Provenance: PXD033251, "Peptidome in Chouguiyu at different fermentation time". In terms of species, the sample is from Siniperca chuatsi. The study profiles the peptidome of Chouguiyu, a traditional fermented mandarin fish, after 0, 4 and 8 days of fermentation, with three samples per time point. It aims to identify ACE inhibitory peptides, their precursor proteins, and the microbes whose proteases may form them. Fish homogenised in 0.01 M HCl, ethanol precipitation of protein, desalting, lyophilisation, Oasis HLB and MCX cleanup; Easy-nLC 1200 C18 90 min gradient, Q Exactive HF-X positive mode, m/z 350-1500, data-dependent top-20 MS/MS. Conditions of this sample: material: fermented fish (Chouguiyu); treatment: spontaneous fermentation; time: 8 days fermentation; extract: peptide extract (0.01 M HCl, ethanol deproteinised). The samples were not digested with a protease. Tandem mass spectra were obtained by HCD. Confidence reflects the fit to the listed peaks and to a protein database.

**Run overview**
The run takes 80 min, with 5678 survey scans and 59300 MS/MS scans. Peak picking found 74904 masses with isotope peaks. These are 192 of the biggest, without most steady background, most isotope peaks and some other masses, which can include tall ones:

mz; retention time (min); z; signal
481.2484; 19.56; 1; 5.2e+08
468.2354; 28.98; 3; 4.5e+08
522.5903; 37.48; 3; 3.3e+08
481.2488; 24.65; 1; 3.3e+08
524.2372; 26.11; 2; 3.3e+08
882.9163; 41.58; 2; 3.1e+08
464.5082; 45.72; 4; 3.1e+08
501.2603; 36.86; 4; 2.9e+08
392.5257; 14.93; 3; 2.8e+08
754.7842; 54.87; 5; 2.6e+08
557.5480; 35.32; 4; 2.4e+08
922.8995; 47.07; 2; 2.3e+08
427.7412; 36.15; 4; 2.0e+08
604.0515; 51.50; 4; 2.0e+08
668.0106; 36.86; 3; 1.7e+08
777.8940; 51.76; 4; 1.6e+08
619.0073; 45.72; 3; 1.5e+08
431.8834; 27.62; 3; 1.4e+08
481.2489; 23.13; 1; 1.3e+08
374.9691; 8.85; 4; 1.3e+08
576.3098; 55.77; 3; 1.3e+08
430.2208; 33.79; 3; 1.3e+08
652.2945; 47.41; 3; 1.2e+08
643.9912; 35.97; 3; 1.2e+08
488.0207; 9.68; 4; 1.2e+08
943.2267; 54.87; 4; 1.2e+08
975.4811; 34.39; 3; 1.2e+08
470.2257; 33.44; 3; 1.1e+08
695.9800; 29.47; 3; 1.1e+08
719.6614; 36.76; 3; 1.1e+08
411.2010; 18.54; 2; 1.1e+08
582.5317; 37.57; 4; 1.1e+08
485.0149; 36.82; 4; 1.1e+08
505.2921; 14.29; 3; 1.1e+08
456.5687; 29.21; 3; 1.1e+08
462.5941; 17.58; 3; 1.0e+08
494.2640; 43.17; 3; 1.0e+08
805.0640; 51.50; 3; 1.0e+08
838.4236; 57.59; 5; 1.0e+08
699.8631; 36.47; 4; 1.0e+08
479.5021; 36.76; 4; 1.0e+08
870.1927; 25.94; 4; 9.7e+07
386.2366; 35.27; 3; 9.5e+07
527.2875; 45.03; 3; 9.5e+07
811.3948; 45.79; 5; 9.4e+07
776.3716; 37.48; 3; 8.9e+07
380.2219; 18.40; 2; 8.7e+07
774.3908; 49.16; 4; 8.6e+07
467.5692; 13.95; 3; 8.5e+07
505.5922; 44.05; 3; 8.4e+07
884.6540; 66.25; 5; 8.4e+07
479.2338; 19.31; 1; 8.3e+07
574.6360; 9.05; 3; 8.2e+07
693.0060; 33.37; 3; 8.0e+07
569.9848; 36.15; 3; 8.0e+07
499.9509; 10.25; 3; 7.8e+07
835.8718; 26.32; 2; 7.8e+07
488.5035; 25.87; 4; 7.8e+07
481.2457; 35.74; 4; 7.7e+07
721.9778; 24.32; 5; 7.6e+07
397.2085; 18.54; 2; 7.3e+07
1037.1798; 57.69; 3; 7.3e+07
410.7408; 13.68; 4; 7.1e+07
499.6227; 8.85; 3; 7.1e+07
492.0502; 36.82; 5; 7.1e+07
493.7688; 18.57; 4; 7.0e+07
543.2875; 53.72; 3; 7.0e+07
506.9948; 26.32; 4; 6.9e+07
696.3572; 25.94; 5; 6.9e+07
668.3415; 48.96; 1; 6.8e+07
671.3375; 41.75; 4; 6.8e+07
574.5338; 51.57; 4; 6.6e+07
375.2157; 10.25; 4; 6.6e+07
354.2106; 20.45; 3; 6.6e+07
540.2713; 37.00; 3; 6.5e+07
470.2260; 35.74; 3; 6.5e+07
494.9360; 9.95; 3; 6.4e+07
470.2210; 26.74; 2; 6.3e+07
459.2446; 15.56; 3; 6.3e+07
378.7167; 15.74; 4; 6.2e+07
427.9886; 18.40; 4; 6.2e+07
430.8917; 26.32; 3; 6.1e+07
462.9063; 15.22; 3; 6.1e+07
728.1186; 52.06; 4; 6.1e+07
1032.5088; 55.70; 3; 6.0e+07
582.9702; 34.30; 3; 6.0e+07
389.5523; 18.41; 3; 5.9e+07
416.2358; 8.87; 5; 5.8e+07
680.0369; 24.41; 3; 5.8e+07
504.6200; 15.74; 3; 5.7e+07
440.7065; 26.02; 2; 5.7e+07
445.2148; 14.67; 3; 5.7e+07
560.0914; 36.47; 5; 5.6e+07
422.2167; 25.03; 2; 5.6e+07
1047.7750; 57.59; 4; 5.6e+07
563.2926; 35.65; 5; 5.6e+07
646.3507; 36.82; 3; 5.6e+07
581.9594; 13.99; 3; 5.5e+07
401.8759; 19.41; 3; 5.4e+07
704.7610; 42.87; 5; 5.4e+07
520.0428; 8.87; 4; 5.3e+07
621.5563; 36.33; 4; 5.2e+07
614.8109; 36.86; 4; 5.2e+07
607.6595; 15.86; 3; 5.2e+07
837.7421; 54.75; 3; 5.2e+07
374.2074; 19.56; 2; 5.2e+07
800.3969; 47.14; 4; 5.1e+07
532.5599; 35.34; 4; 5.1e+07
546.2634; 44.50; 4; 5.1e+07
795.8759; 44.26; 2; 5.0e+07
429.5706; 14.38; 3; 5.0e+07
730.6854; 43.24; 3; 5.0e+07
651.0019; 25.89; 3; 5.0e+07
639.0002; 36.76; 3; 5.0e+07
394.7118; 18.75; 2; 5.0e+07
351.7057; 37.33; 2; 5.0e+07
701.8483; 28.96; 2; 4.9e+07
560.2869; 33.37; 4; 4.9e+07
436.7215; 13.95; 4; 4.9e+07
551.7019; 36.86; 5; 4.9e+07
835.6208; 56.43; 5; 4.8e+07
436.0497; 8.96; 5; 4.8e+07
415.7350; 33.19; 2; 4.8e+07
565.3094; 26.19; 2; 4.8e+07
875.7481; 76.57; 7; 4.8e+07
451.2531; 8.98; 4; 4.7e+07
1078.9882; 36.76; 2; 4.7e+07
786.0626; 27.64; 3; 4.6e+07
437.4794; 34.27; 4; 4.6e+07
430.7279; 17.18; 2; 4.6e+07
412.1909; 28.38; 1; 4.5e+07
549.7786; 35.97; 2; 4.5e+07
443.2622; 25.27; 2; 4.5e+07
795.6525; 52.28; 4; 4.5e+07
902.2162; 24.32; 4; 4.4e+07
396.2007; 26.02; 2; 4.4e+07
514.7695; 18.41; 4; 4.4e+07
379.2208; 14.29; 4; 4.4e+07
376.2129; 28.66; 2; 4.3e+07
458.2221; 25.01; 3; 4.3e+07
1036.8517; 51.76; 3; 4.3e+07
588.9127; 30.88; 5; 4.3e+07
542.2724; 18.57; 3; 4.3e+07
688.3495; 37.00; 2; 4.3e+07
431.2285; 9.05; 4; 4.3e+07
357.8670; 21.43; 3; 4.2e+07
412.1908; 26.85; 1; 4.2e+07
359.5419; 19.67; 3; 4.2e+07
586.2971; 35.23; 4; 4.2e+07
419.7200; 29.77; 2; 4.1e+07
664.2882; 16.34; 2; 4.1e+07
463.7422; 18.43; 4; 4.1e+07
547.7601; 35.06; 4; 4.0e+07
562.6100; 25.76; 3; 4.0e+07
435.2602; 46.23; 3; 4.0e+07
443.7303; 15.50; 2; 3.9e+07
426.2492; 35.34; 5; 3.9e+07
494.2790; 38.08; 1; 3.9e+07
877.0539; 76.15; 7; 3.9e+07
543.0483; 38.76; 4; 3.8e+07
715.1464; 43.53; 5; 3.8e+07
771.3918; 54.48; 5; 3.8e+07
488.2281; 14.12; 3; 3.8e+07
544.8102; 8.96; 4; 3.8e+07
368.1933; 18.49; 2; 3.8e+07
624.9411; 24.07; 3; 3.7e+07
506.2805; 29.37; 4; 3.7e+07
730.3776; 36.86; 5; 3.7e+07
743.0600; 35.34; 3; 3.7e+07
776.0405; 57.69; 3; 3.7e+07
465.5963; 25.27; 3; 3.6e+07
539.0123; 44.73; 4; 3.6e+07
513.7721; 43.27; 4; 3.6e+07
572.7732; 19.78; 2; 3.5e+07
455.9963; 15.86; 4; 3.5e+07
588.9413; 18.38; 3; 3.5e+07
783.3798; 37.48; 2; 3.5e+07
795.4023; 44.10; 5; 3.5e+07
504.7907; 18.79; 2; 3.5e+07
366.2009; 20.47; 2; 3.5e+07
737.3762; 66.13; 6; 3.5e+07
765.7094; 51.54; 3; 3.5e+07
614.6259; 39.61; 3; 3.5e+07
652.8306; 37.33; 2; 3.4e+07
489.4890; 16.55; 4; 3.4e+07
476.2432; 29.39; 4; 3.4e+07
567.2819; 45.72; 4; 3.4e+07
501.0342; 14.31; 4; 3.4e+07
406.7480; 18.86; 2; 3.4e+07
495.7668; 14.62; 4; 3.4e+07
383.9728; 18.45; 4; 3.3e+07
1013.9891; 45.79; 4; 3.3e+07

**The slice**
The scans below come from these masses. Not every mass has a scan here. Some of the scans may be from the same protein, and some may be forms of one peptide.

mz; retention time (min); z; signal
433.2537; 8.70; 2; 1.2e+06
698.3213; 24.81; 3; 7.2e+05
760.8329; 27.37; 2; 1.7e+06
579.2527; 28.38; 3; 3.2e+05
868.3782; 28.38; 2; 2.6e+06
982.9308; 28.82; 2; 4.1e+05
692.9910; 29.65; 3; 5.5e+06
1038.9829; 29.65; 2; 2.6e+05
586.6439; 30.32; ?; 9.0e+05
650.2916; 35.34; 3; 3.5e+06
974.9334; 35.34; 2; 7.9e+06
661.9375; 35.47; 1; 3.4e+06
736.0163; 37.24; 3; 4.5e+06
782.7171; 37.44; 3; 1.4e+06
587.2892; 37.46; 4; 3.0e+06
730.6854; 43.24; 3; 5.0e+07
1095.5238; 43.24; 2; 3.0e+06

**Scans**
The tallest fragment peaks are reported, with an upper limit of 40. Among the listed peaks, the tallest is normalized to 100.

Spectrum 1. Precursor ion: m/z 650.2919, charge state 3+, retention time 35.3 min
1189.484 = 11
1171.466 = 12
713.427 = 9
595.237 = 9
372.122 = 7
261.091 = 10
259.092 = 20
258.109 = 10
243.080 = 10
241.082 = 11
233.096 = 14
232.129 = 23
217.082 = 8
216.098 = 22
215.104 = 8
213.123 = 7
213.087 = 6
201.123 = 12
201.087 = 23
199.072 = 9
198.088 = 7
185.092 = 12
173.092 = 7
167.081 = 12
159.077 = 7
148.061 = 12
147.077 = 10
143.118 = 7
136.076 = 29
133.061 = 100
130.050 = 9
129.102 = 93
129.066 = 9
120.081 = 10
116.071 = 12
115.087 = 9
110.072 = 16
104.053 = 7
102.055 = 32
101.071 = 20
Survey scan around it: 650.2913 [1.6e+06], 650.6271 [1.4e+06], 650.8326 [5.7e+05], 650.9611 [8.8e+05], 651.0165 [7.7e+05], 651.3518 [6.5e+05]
Ion assignments: 133.061 y1, 102.055 a1, 232.129 y2, 101.071 imm(Q), 233.096 a2, 1171.466 b10-H2O, 1189.484 b10, 243.080 b2-H2O, 261.091 b2, 595.237 b10++, 215.104 y2-NH3, 372.122 b3-H2O, 104.053 imm(M)
Call: EMEEAQERADIAESQVN
Probability correct: 90%

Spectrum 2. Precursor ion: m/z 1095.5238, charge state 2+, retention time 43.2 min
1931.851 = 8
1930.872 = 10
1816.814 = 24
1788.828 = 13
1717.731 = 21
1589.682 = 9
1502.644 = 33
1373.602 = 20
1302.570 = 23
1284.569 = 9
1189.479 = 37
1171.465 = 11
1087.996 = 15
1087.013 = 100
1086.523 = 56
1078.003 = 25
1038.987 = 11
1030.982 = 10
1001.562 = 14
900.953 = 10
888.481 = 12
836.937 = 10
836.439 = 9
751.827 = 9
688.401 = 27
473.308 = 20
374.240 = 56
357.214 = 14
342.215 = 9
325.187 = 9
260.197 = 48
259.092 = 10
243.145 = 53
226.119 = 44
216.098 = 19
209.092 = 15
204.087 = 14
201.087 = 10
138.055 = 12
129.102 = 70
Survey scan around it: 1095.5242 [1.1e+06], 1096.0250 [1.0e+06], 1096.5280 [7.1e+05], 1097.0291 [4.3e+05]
Compared with scan 1, this peptide measures about 241.18 Da heavier. The peaks in common include scan 1's b10. Shifted by that mass: that scan's y1 to 374.240 (y3 here), y2 to 473.308 (y4 here).
Ion assignments: 1087.013 p-NH3++, 374.240 y3, 1086.523 p-H2O++, 243.145 NK internal, 260.197 y2, 1189.479 b10, 1502.644 b13, 688.401 y6, 1816.814 b16, 1302.570 b11, 1717.731 b15, 1373.602 b12, 473.308 y4, 216.098 SQ internal, 357.214 y3-NH3, 1001.562 y9, 888.481 y8, 1171.465 b10-H2O, 201.087 EA internal, 900.953 y16++, 836.937 y15++ iso1, 259.092 EE internal, 1589.682 b14, 751.827 b13++, 1284.569 b11-H2O, 836.439 y15++, 342.215 VNK internal
Call: EMEEAQERADIAESQVNKL
Probability correct: 99%

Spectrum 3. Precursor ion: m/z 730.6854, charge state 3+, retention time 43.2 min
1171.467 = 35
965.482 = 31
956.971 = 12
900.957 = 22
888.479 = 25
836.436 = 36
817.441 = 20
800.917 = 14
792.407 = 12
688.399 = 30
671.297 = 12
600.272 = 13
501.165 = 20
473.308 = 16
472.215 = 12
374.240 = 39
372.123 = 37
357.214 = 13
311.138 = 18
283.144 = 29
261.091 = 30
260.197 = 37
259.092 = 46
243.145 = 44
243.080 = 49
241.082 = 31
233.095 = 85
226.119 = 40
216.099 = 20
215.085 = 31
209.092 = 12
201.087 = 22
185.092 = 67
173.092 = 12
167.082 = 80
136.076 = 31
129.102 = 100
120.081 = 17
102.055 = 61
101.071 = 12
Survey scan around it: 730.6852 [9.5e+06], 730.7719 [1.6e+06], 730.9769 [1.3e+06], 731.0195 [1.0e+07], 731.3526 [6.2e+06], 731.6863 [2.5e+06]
Same neutral mass as scan 2, at another charge and at about the same time. The peaks in common include scan 2's y2, y3, y4, y6, y8, y15++ and y16++.
Ion assignments: 233.095 a2, 102.055 a1, 243.080 b2-H2O, 259.092 EE internal, 243.145 NK internal, 374.240 y3, 260.197 y2, 372.123 b3-H2O, 836.436 y15++, 1171.467 b10-H2O, 241.082 EE-H2O internal, 965.482 y17++, 261.091 b2, 688.399 y6, 888.479 y8, 900.957 y16++, 201.087 EA internal, 501.165 b4-H2O, 817.441 y7, 216.099 SQ internal, 473.308 y4, 800.917 y14++, 357.214 y3-NH3, 956.971 y17-NH3++, 101.071 imm(Q), 173.092 EA-CO internal, 792.407 y14-NH3++, 472.215 ERAD internal
Call: EMEEAQERADIAESQVNKL
Probability correct: 99%

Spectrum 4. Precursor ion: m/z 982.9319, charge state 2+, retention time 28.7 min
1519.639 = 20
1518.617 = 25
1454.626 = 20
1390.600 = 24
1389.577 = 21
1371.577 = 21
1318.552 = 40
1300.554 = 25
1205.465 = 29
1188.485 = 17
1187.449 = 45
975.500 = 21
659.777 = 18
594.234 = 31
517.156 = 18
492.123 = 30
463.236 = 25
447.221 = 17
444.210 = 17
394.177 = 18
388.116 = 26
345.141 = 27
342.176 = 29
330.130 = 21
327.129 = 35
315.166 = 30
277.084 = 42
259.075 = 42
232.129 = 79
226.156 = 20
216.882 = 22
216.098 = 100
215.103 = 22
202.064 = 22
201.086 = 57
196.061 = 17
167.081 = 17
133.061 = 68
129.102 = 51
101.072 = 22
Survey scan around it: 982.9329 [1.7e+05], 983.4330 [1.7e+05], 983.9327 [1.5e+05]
Against scan 1, this peptide measures about 16.00 Da heavier. Shared peaks include scan 1's y1 and y2. Moved by the same mass: scan 1's b2 to 277.084, b10 to 1205.465.
Ion assignments: 216.098 SQ internal, 232.129 y2, 133.061 y1, 201.086 EA internal, 1187.449 b10-H2O, 277.084 b2, 259.075 b2-H2O, 1318.552 b11, 327.129 ESQ-H2O internal, 594.234 b10-H2O++, 315.166 SQV internal, 342.176 y3-H2O, 1205.465 b10, 345.141 ESQ internal, 388.116 b3-H2O, 1518.617 b13, 1300.554 b11-H2O, 101.072 imm(Q), 215.103 y2-NH3, 1371.577 b12-H2O, 330.130 EEA internal, 1389.577 b12, 1454.626 b13-CH4SO, 517.156 b4-H2O, 659.777 b11++, 447.221 y4, 444.210 ESQV internal
Call: EM(+15.99)EEAQERADIAESQVN
Probability correct: 90%

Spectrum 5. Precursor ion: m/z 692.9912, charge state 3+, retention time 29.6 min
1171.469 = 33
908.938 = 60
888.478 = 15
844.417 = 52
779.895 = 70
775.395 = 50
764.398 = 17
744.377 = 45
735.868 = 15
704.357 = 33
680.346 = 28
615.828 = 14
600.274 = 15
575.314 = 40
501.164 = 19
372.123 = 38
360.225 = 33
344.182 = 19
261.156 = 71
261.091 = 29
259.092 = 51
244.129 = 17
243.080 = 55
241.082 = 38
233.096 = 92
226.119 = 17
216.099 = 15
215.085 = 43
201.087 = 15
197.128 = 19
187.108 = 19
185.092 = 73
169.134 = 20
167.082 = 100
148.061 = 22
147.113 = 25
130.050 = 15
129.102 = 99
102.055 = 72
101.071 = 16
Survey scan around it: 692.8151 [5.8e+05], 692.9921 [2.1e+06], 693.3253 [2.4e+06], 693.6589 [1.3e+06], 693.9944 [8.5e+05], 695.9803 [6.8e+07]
Compared with scan 2, this peptide measures about 113.08 Da lighter. Shifted by that mass: scan 2's y2 to 147.113 (y1 here), y3 to 261.156 (y2 here), y4 to 360.225 (y3 here), y6 to 575.314 (y5 here), y8 to 775.395 (y7 here).
Ion assignments: 129.102 y1-H2O, 233.096 a2, 102.055 a1, 261.156 y2, 779.895 y14++, 908.938 y16++, 243.080 b2-H2O, 844.417 y15++, 259.092 EE internal, 775.395 y7, 744.377 y13++, 575.314 y5, 241.082 EE-H2O internal, 372.123 b3-H2O, 360.225 y3, 704.357 y6, 1171.469 b10-H2O, 261.091 b2, 680.346 y12++, 147.113 y1, 501.164 b4-H2O, 244.129 y2-NH3, 101.071 imm(Q), 735.868 y13-NH3++, 888.478 y8, 201.087 EA internal, 216.099 SQ internal, 615.828 y11++
Call: EMEEAQERADIAESQVNK
Probability correct: 99%

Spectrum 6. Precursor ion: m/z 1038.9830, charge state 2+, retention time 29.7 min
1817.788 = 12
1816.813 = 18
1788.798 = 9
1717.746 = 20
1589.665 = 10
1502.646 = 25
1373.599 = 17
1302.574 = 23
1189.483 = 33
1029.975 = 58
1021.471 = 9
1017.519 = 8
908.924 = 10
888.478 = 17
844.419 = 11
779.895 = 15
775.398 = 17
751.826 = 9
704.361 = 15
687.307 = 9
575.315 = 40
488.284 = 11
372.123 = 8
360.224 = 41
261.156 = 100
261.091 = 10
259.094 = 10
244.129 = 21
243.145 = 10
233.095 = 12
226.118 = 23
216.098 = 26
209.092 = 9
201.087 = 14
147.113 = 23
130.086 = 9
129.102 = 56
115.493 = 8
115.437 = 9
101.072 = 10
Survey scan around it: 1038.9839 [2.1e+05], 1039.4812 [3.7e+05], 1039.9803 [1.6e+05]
The same neutral mass as scan 5, in a different charge state and at about the same time. Shared peaks include scan 5's y2, y3, y5, y6, y7, y8, y14++ and y15++.
Ion assignments: 261.156 y2, 1029.975 p-H2O++, 129.102 y1-H2O, 360.224 y3, 575.315 y5, 1189.483 b10, 216.098 SQ internal, 1502.646 b13, 1302.574 b11, 147.113 y1, 244.129 y2-NH3, 1717.746 b15, 1816.813 b16, 888.478 y8, 775.398 y7, 1373.599 b12, 704.361 y6, 779.895 y14++, 201.087 EA internal, 233.095 a2, 488.284 y4, 844.419 y15++, 1589.665 b14, 261.091 b2, 259.094 EE internal, 101.072 imm(Q), 243.145 y2-H2O, 751.826 b13++, 687.307 b12++, 130.086 y1-NH3, 372.123 b3-H2O
Call: EMEEAQERADIAESQVNK
Probability correct: 99%

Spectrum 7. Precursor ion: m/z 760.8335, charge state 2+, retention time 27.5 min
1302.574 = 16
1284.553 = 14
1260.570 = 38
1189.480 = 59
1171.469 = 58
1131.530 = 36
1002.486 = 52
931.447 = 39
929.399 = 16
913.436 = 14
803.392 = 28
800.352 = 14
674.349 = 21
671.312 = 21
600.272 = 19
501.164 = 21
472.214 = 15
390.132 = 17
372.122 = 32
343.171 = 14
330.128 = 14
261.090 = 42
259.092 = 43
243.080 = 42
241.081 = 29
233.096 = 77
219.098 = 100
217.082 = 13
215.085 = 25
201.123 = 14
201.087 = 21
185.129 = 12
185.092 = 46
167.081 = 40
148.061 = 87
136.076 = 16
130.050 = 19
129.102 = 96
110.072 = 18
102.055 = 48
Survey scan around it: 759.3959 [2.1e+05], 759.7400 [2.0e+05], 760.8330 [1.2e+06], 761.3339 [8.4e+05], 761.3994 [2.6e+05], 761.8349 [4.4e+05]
Relative to scan 6, this peptide measures about 556.30 Da lighter. Shared peaks include scan 6's b2, b10 and b11. Shifted by that mass: scan 6's y6 to 148.061 (y1 here), y7 to 219.098 (y2 here).
Ion assignments: 219.098 y2, 148.061 y1, 233.096 a2, 1189.480 b10, 1171.469 b10-H2O, 1002.486 y9, 102.055 a1, 259.092 EE internal, 261.090 b2, 243.080 b2-H2O, 931.447 y8, 1260.570 y11, 1131.530 y10, 372.122 b3-H2O, 241.081 EE-H2O internal, 803.392 y7, 674.349 y6, 201.087 y2-H2O, 501.164 b4-H2O, 130.050 y1-H2O, 390.132 b3, 1302.574 b11, 472.214 ERAD internal, 1284.553 b11-H2O, 343.171 RAD internal, 330.128 EEA internal, 913.436 y8-H2O, 185.129 IA internal
Call: EMEEAQERADIAE
Probability correct: 99%

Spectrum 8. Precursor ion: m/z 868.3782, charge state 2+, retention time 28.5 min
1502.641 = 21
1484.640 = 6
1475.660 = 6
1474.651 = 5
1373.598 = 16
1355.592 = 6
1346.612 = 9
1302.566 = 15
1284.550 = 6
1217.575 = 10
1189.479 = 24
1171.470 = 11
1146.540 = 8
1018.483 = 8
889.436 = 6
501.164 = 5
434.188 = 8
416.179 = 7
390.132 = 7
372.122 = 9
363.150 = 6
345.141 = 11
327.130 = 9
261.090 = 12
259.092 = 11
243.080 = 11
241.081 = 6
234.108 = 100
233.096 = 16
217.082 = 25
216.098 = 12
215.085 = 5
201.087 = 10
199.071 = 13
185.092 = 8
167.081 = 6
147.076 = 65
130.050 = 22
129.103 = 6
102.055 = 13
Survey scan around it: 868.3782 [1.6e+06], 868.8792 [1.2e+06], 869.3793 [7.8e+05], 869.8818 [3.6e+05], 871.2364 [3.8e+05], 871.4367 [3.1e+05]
Against scan 7, this peptide measures about 215.09 Da heavier. Shared peaks include scan 7's b2, b3, b10 and b11. Moved by the same mass: scan 7's y1 to 363.150 (y3 here), y2 to 434.188 (y4 here), y6 to 889.436 (y8 here), y7 to 1018.483 (y9 here), y8 to 1146.540 (y10 here).
Ion assignments: 234.108 y2, 147.076 y1, 217.082 y2-NH3, 1189.479 b10, 130.050 y1-NH3, 1502.641 b13, 1373.598 b12, 233.096 a2, 1302.566 b11, 102.055 a1, 261.090 b2, 216.098 y2-H2O, 1171.470 b10-H2O, 345.141 y3-H2O, 243.080 b2-H2O, 259.092 EE internal, 201.087 EA internal, 1217.575 y11, 1346.612 y12, 372.122 b3-H2O, 434.188 y4, 1018.483 y9, 1146.540 y10, 416.179 y4-H2O, 390.132 b3, 363.150 y3, 241.081 EE-H2O internal, 1284.550 b11-H2O, 1355.592 b12-H2O, 1475.660 y13, 889.436 y8, 1484.640 b13-H2O, 501.164 b4-H2O, 1474.651 a13
Call: EMEEAQERADIAESQ
Probability correct: 99%

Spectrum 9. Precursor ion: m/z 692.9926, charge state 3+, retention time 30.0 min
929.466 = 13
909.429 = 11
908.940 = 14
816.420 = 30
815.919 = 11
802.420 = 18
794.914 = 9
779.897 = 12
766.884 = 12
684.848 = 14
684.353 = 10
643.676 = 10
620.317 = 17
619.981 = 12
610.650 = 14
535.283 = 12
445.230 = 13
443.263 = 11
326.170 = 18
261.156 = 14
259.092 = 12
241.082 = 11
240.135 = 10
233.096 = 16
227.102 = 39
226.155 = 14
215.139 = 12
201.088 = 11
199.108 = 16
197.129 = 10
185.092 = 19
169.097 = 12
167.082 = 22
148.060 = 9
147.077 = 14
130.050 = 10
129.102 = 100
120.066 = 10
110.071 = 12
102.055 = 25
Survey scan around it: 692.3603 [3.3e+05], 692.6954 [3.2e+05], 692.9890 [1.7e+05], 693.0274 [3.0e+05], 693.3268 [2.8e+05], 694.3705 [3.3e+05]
The same precursor as scan 5 and at about the same time. Shared peaks include that scan's y2, y14++ and y16++.
Ion assignments: 129.102 y1-H2O, 102.055 a1, 233.096 a2, 908.940 y16++, 261.156 y2, 779.897 y14++
Call: EMEEAQERADIAESQVNK
Probability correct: 60%

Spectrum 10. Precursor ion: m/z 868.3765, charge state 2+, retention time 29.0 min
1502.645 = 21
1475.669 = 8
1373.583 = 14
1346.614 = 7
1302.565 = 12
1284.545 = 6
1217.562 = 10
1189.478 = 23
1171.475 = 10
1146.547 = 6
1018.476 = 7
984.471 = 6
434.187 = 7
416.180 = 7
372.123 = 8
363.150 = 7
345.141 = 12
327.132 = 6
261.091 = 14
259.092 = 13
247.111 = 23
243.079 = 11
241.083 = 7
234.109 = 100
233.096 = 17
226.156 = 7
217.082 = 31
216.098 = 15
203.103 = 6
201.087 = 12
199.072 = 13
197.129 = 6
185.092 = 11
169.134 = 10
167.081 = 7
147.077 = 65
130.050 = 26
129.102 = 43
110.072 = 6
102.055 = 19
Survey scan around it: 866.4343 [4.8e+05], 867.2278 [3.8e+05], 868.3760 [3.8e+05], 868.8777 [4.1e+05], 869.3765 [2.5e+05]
Same precursor as scan 8 and at about the same time. Recurring here: that scan's y2, y3, y4, y9, y10, y11, y12 and y13.
Ion assignments: 234.109 y2, 147.077 y1, 217.082 y2-NH3, 130.050 y1-NH3, 1189.478 b10, 1502.645 b13, 102.055 a1, 233.096 a2, 216.098 y2-H2O, 1373.583 b12, 261.091 b2, 259.092 EE internal, 345.141 y3-H2O, 1302.565 b11, 201.087 EA internal, 243.079 b2-H2O, 1171.475 b10-H2O, 1217.562 y11, 372.123 b3-H2O, 1475.669 y13, 241.083 EE-H2O internal, 434.187 y4, 1346.614 y12, 363.150 y3, 1018.476 y9, 416.180 y4-H2O, 1146.547 y10, 1284.545 b11-H2O
Call: EMEEAQERADIAESQ
Probability correct: 99%

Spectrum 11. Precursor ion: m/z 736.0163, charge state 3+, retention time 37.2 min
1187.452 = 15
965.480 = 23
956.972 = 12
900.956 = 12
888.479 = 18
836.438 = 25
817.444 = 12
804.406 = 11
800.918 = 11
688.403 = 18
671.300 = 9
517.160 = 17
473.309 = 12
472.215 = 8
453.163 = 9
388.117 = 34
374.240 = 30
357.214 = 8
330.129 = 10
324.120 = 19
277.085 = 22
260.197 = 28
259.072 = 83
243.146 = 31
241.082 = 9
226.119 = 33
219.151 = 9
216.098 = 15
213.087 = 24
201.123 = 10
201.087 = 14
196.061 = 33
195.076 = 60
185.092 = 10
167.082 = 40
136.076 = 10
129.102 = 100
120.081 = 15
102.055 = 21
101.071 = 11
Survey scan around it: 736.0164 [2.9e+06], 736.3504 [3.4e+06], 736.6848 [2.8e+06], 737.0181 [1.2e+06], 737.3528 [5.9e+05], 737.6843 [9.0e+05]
Compared with scan 3, this peptide measures about 15.99 Da heavier. The peaks in common include that scan's y4, y6, y7, y8, y14++, y15++, y16++ and y17++. Moved by the same mass: scan 3's b2 to 277.085.
Ion assignments: 259.072 b2-H2O, 388.117 b3-H2O, 243.146 NK internal, 374.240 y3, 260.197 y2, 836.438 y15++, 213.087 b2-CH4SO, 965.480 y17++, 277.085 b2, 102.055 a1, 688.403 y6, 888.479 y8, 517.160 b4-H2O, 216.098 SQ internal, 201.087 EA internal, 900.956 y16++, 473.309 y4, 956.972 y17-NH3++, 817.444 y7, 800.918 y14++, 101.071 imm(Q), 330.129 EEA internal, 472.215 ERAD internal, 357.214 y3-NH3
Call: EM(+15.99)EEAQERADIAESQVNKL
Probability correct: 99%

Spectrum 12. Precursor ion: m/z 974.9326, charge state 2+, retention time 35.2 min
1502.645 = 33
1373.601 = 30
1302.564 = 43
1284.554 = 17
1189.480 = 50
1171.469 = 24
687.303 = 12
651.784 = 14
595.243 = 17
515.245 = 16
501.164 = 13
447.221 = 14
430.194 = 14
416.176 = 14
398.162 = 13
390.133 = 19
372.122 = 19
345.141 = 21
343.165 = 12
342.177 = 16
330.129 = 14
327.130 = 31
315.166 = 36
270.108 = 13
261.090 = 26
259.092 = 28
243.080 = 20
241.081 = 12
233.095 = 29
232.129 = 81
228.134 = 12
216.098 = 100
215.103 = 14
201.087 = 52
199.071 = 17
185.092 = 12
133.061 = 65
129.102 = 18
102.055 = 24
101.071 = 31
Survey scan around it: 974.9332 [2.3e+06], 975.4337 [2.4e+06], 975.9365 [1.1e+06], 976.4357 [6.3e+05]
Same neutral mass as scan 1, at another charge and at about the same time. Recurring here: scan 1's b2, b10, b10++, y1 and y2.
Ion assignments: 216.098 SQ internal, 232.129 y2, 133.061 y1, 201.087 EA internal, 1189.480 b10, 1302.564 b11, 315.166 SQV internal, 1502.645 b13, 327.130 ESQ-H2O internal, 101.071 imm(Q), 1373.601 b12, 233.095 a2, 259.092 EE internal, 261.090 b2, 1171.469 b10-H2O, 102.055 a1, 345.141 ESQ internal, 243.080 b2-H2O, 372.122 b3-H2O, 390.133 b3, 1284.554 b11-H2O, 595.243 b10++, 342.177 y3-H2O, 651.784 b11++, 215.103 y2-NH3, 447.221 y4, 430.194 y4-NH3, 416.176 AESQ internal, 330.129 EEA internal, 501.164 b4-H2O, 687.303 b12++, 343.165 y3-NH3, 228.134 QV internal, 241.081 EE-H2O internal
Call: EMEEAQERADIAESQVN
Probability correct: 99%

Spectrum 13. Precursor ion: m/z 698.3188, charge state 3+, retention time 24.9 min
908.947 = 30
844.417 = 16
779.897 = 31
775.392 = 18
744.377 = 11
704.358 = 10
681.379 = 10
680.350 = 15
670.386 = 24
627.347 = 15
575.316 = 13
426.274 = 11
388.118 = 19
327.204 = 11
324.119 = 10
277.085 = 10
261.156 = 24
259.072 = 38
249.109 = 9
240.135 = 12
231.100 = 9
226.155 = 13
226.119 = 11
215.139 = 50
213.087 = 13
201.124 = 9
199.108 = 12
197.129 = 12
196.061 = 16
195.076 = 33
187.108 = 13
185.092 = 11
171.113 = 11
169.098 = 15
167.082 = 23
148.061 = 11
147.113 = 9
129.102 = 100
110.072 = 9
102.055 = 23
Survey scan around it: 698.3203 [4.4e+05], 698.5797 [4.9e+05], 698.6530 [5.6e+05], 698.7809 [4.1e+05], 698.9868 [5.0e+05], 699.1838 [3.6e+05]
Compared with scan 5, the neutral mass is about 15.98 Da heavier. The peaks in common include scan 5's y5, y6, y7, y12++, y13++, y14++, y15++ and y16++.
Ion assignments: 129.102 y1-H2O, 259.072 b2-H2O, 779.897 y14++, 908.947 y16++, 261.156 y2, 102.055 a1, 388.118 b3-H2O, 775.392 y7, 844.417 y15++, 680.350 y12++, 213.087 b2-CH4SO, 575.316 y5, 744.377 y13++, 704.358 y6, 277.085 b2, 147.113 y1
Call: EM(+15.99)EEAQERADIAESQVNK
Probability correct: 99%

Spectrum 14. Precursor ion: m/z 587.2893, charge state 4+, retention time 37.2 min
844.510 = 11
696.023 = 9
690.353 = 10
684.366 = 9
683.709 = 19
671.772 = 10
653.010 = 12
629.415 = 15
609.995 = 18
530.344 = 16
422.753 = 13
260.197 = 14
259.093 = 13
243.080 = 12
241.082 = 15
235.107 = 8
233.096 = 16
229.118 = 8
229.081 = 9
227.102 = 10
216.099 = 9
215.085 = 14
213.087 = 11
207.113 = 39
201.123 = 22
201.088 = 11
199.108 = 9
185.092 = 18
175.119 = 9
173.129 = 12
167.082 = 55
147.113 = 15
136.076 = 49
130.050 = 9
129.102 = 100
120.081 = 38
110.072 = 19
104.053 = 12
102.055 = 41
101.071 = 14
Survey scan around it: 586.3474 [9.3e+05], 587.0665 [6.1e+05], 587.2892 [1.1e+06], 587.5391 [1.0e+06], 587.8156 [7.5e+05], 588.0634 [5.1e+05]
Relative to scan 3, the neutral mass is about 156.09 Da heavier. Shifted by that mass: scan 3's y3 to 530.344 (y4 here), y4 to 629.415 (y5 here), y6 to 844.510 (y7 here).
Ion assignments: 102.055 a1, 609.995 y16+++, 530.344 y4, 233.096 a2, 629.415 y5, 101.071 imm(Q), 422.753 y7++, 653.010 y17+++, 243.080 b2-H2O, 104.053 imm(M), 844.510 y7, 696.023 y18+++, 175.119 y1
Call: EMEEAQERADIAESQVNKLR
Probability correct: 90%

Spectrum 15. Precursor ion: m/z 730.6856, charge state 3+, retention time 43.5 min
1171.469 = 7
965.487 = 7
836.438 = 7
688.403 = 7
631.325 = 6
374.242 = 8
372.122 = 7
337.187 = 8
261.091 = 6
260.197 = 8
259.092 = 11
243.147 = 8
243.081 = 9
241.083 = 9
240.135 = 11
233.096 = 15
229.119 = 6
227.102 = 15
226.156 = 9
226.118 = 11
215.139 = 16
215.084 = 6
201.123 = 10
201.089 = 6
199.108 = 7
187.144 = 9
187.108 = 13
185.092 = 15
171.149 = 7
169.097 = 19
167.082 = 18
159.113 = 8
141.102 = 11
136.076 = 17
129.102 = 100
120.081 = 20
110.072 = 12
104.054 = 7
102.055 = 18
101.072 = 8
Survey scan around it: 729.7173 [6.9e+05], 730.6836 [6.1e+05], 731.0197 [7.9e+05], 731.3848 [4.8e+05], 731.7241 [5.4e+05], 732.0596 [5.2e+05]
Same precursor as scan 3 and at about the same time. Shared peaks include scan 3's b2, y2, y3, y6, y15++ and y17++.
Ion assignments: 102.055 a1, 233.096 a2, 243.081 b2-H2O, 374.242 y3, 260.197 y2, 101.072 imm(Q), 372.122 b3-H2O, 965.487 y17++, 836.438 y15++, 688.403 y6, 1171.469 b10-H2O, 104.054 imm(M), 261.091 b2
Call: EMEEAQERADIAESQVNKL
Probability correct: 90%

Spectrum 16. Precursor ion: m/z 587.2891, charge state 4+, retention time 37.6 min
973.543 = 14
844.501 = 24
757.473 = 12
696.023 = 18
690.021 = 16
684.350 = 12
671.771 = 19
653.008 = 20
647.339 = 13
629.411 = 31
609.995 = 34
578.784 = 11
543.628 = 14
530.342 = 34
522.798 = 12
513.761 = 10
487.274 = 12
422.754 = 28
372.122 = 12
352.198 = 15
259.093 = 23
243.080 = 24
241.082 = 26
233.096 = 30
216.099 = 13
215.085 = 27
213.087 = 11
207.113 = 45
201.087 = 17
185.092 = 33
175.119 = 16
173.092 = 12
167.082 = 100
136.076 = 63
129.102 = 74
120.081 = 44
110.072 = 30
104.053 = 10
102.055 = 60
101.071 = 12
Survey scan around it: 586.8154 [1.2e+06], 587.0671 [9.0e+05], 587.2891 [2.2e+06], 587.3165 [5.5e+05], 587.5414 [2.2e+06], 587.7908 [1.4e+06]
The same precursor as scan 14 and at about the same time. Recurring here: that scan's y1, y4, y5, y7, y7++, y16+++, y17+++ and y18+++.
Ion assignments: 102.055 a1, 609.995 y16+++, 530.342 y4, 629.411 y5, 233.096 a2, 422.754 y7++, 844.501 y7, 243.080 b2-H2O, 653.008 y17+++, 696.023 y18+++, 175.119 y1, 543.628 y14+++, 973.543 y8, 522.798 y9++, 101.071 imm(Q), 487.274 y8++, 372.122 b3-H2O, 757.473 y6, 104.053 imm(M)
Call: EMEEAQERADIAESQVNKLR
Probability correct: 99%

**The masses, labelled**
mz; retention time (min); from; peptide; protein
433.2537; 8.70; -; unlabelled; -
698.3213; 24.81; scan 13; EM(+15.99)EEAQERADIAESQVNK; Fast skeletal muscle myosin heavy chain isoform 3 (G0YU50)
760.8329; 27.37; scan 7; EMEEAQERADIAE; Fast skeletal muscle myosin heavy chain isoform 3 (G0YU50)
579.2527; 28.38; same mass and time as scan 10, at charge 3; EMEEAQERADIAESQ; Fast skeletal muscle myosin heavy chain isoform 3 (G0YU50)
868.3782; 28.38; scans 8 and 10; EMEEAQERADIAESQ; Fast skeletal muscle myosin heavy chain isoform 3 (G0YU50)
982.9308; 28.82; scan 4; EM(+15.99)EEAQERADIAESQVN; Fast skeletal muscle myosin heavy chain isoform 3 (G0YU50)
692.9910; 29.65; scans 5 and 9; EMEEAQERADIAESQVNK; Fast skeletal muscle myosin heavy chain isoform 3 (G0YU50)
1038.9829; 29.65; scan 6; EMEEAQERADIAESQVNK; Fast skeletal muscle myosin heavy chain isoform 3 (G0YU50)
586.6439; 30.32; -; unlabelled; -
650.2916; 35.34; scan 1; EMEEAQERADIAESQVN; Fast skeletal muscle myosin heavy chain isoform 3 (G0YU50)
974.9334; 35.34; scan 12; EMEEAQERADIAESQVN; Fast skeletal muscle myosin heavy chain isoform 3 (G0YU50)
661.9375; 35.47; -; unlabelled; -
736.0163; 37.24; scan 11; EM(+15.99)EEAQERADIAESQVNKL; Fast skeletal muscle myosin heavy chain isoform 3 (G0YU50)
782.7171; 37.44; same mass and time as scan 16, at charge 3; EMEEAQERADIAESQVNKLR; Fast skeletal muscle myosin heavy chain isoform 3 (G0YU50)
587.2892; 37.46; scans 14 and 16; EMEEAQERADIAESQVNKLR; Fast skeletal muscle myosin heavy chain isoform 3 (G0YU50)
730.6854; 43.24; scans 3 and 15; EMEEAQERADIAESQVNKL; Fast skeletal muscle myosin heavy chain isoform 3 (G0YU50)
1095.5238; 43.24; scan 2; EMEEAQERADIAESQVNKL; Fast skeletal muscle myosin heavy chain isoform 3 (G0YU50)

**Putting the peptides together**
- Scans 1, 2, 3, 4, 5, 6, 7, 8, 10, 11, 12, 13, 14, 15 and 16: 6 peptides of Fast skeletal muscle myosin heavy chain isoform 3 (G0YU50, Siniperca chuatsi). These scans cover residues 1905-1924 of its 1937 residues. Scan 9 may belong here too.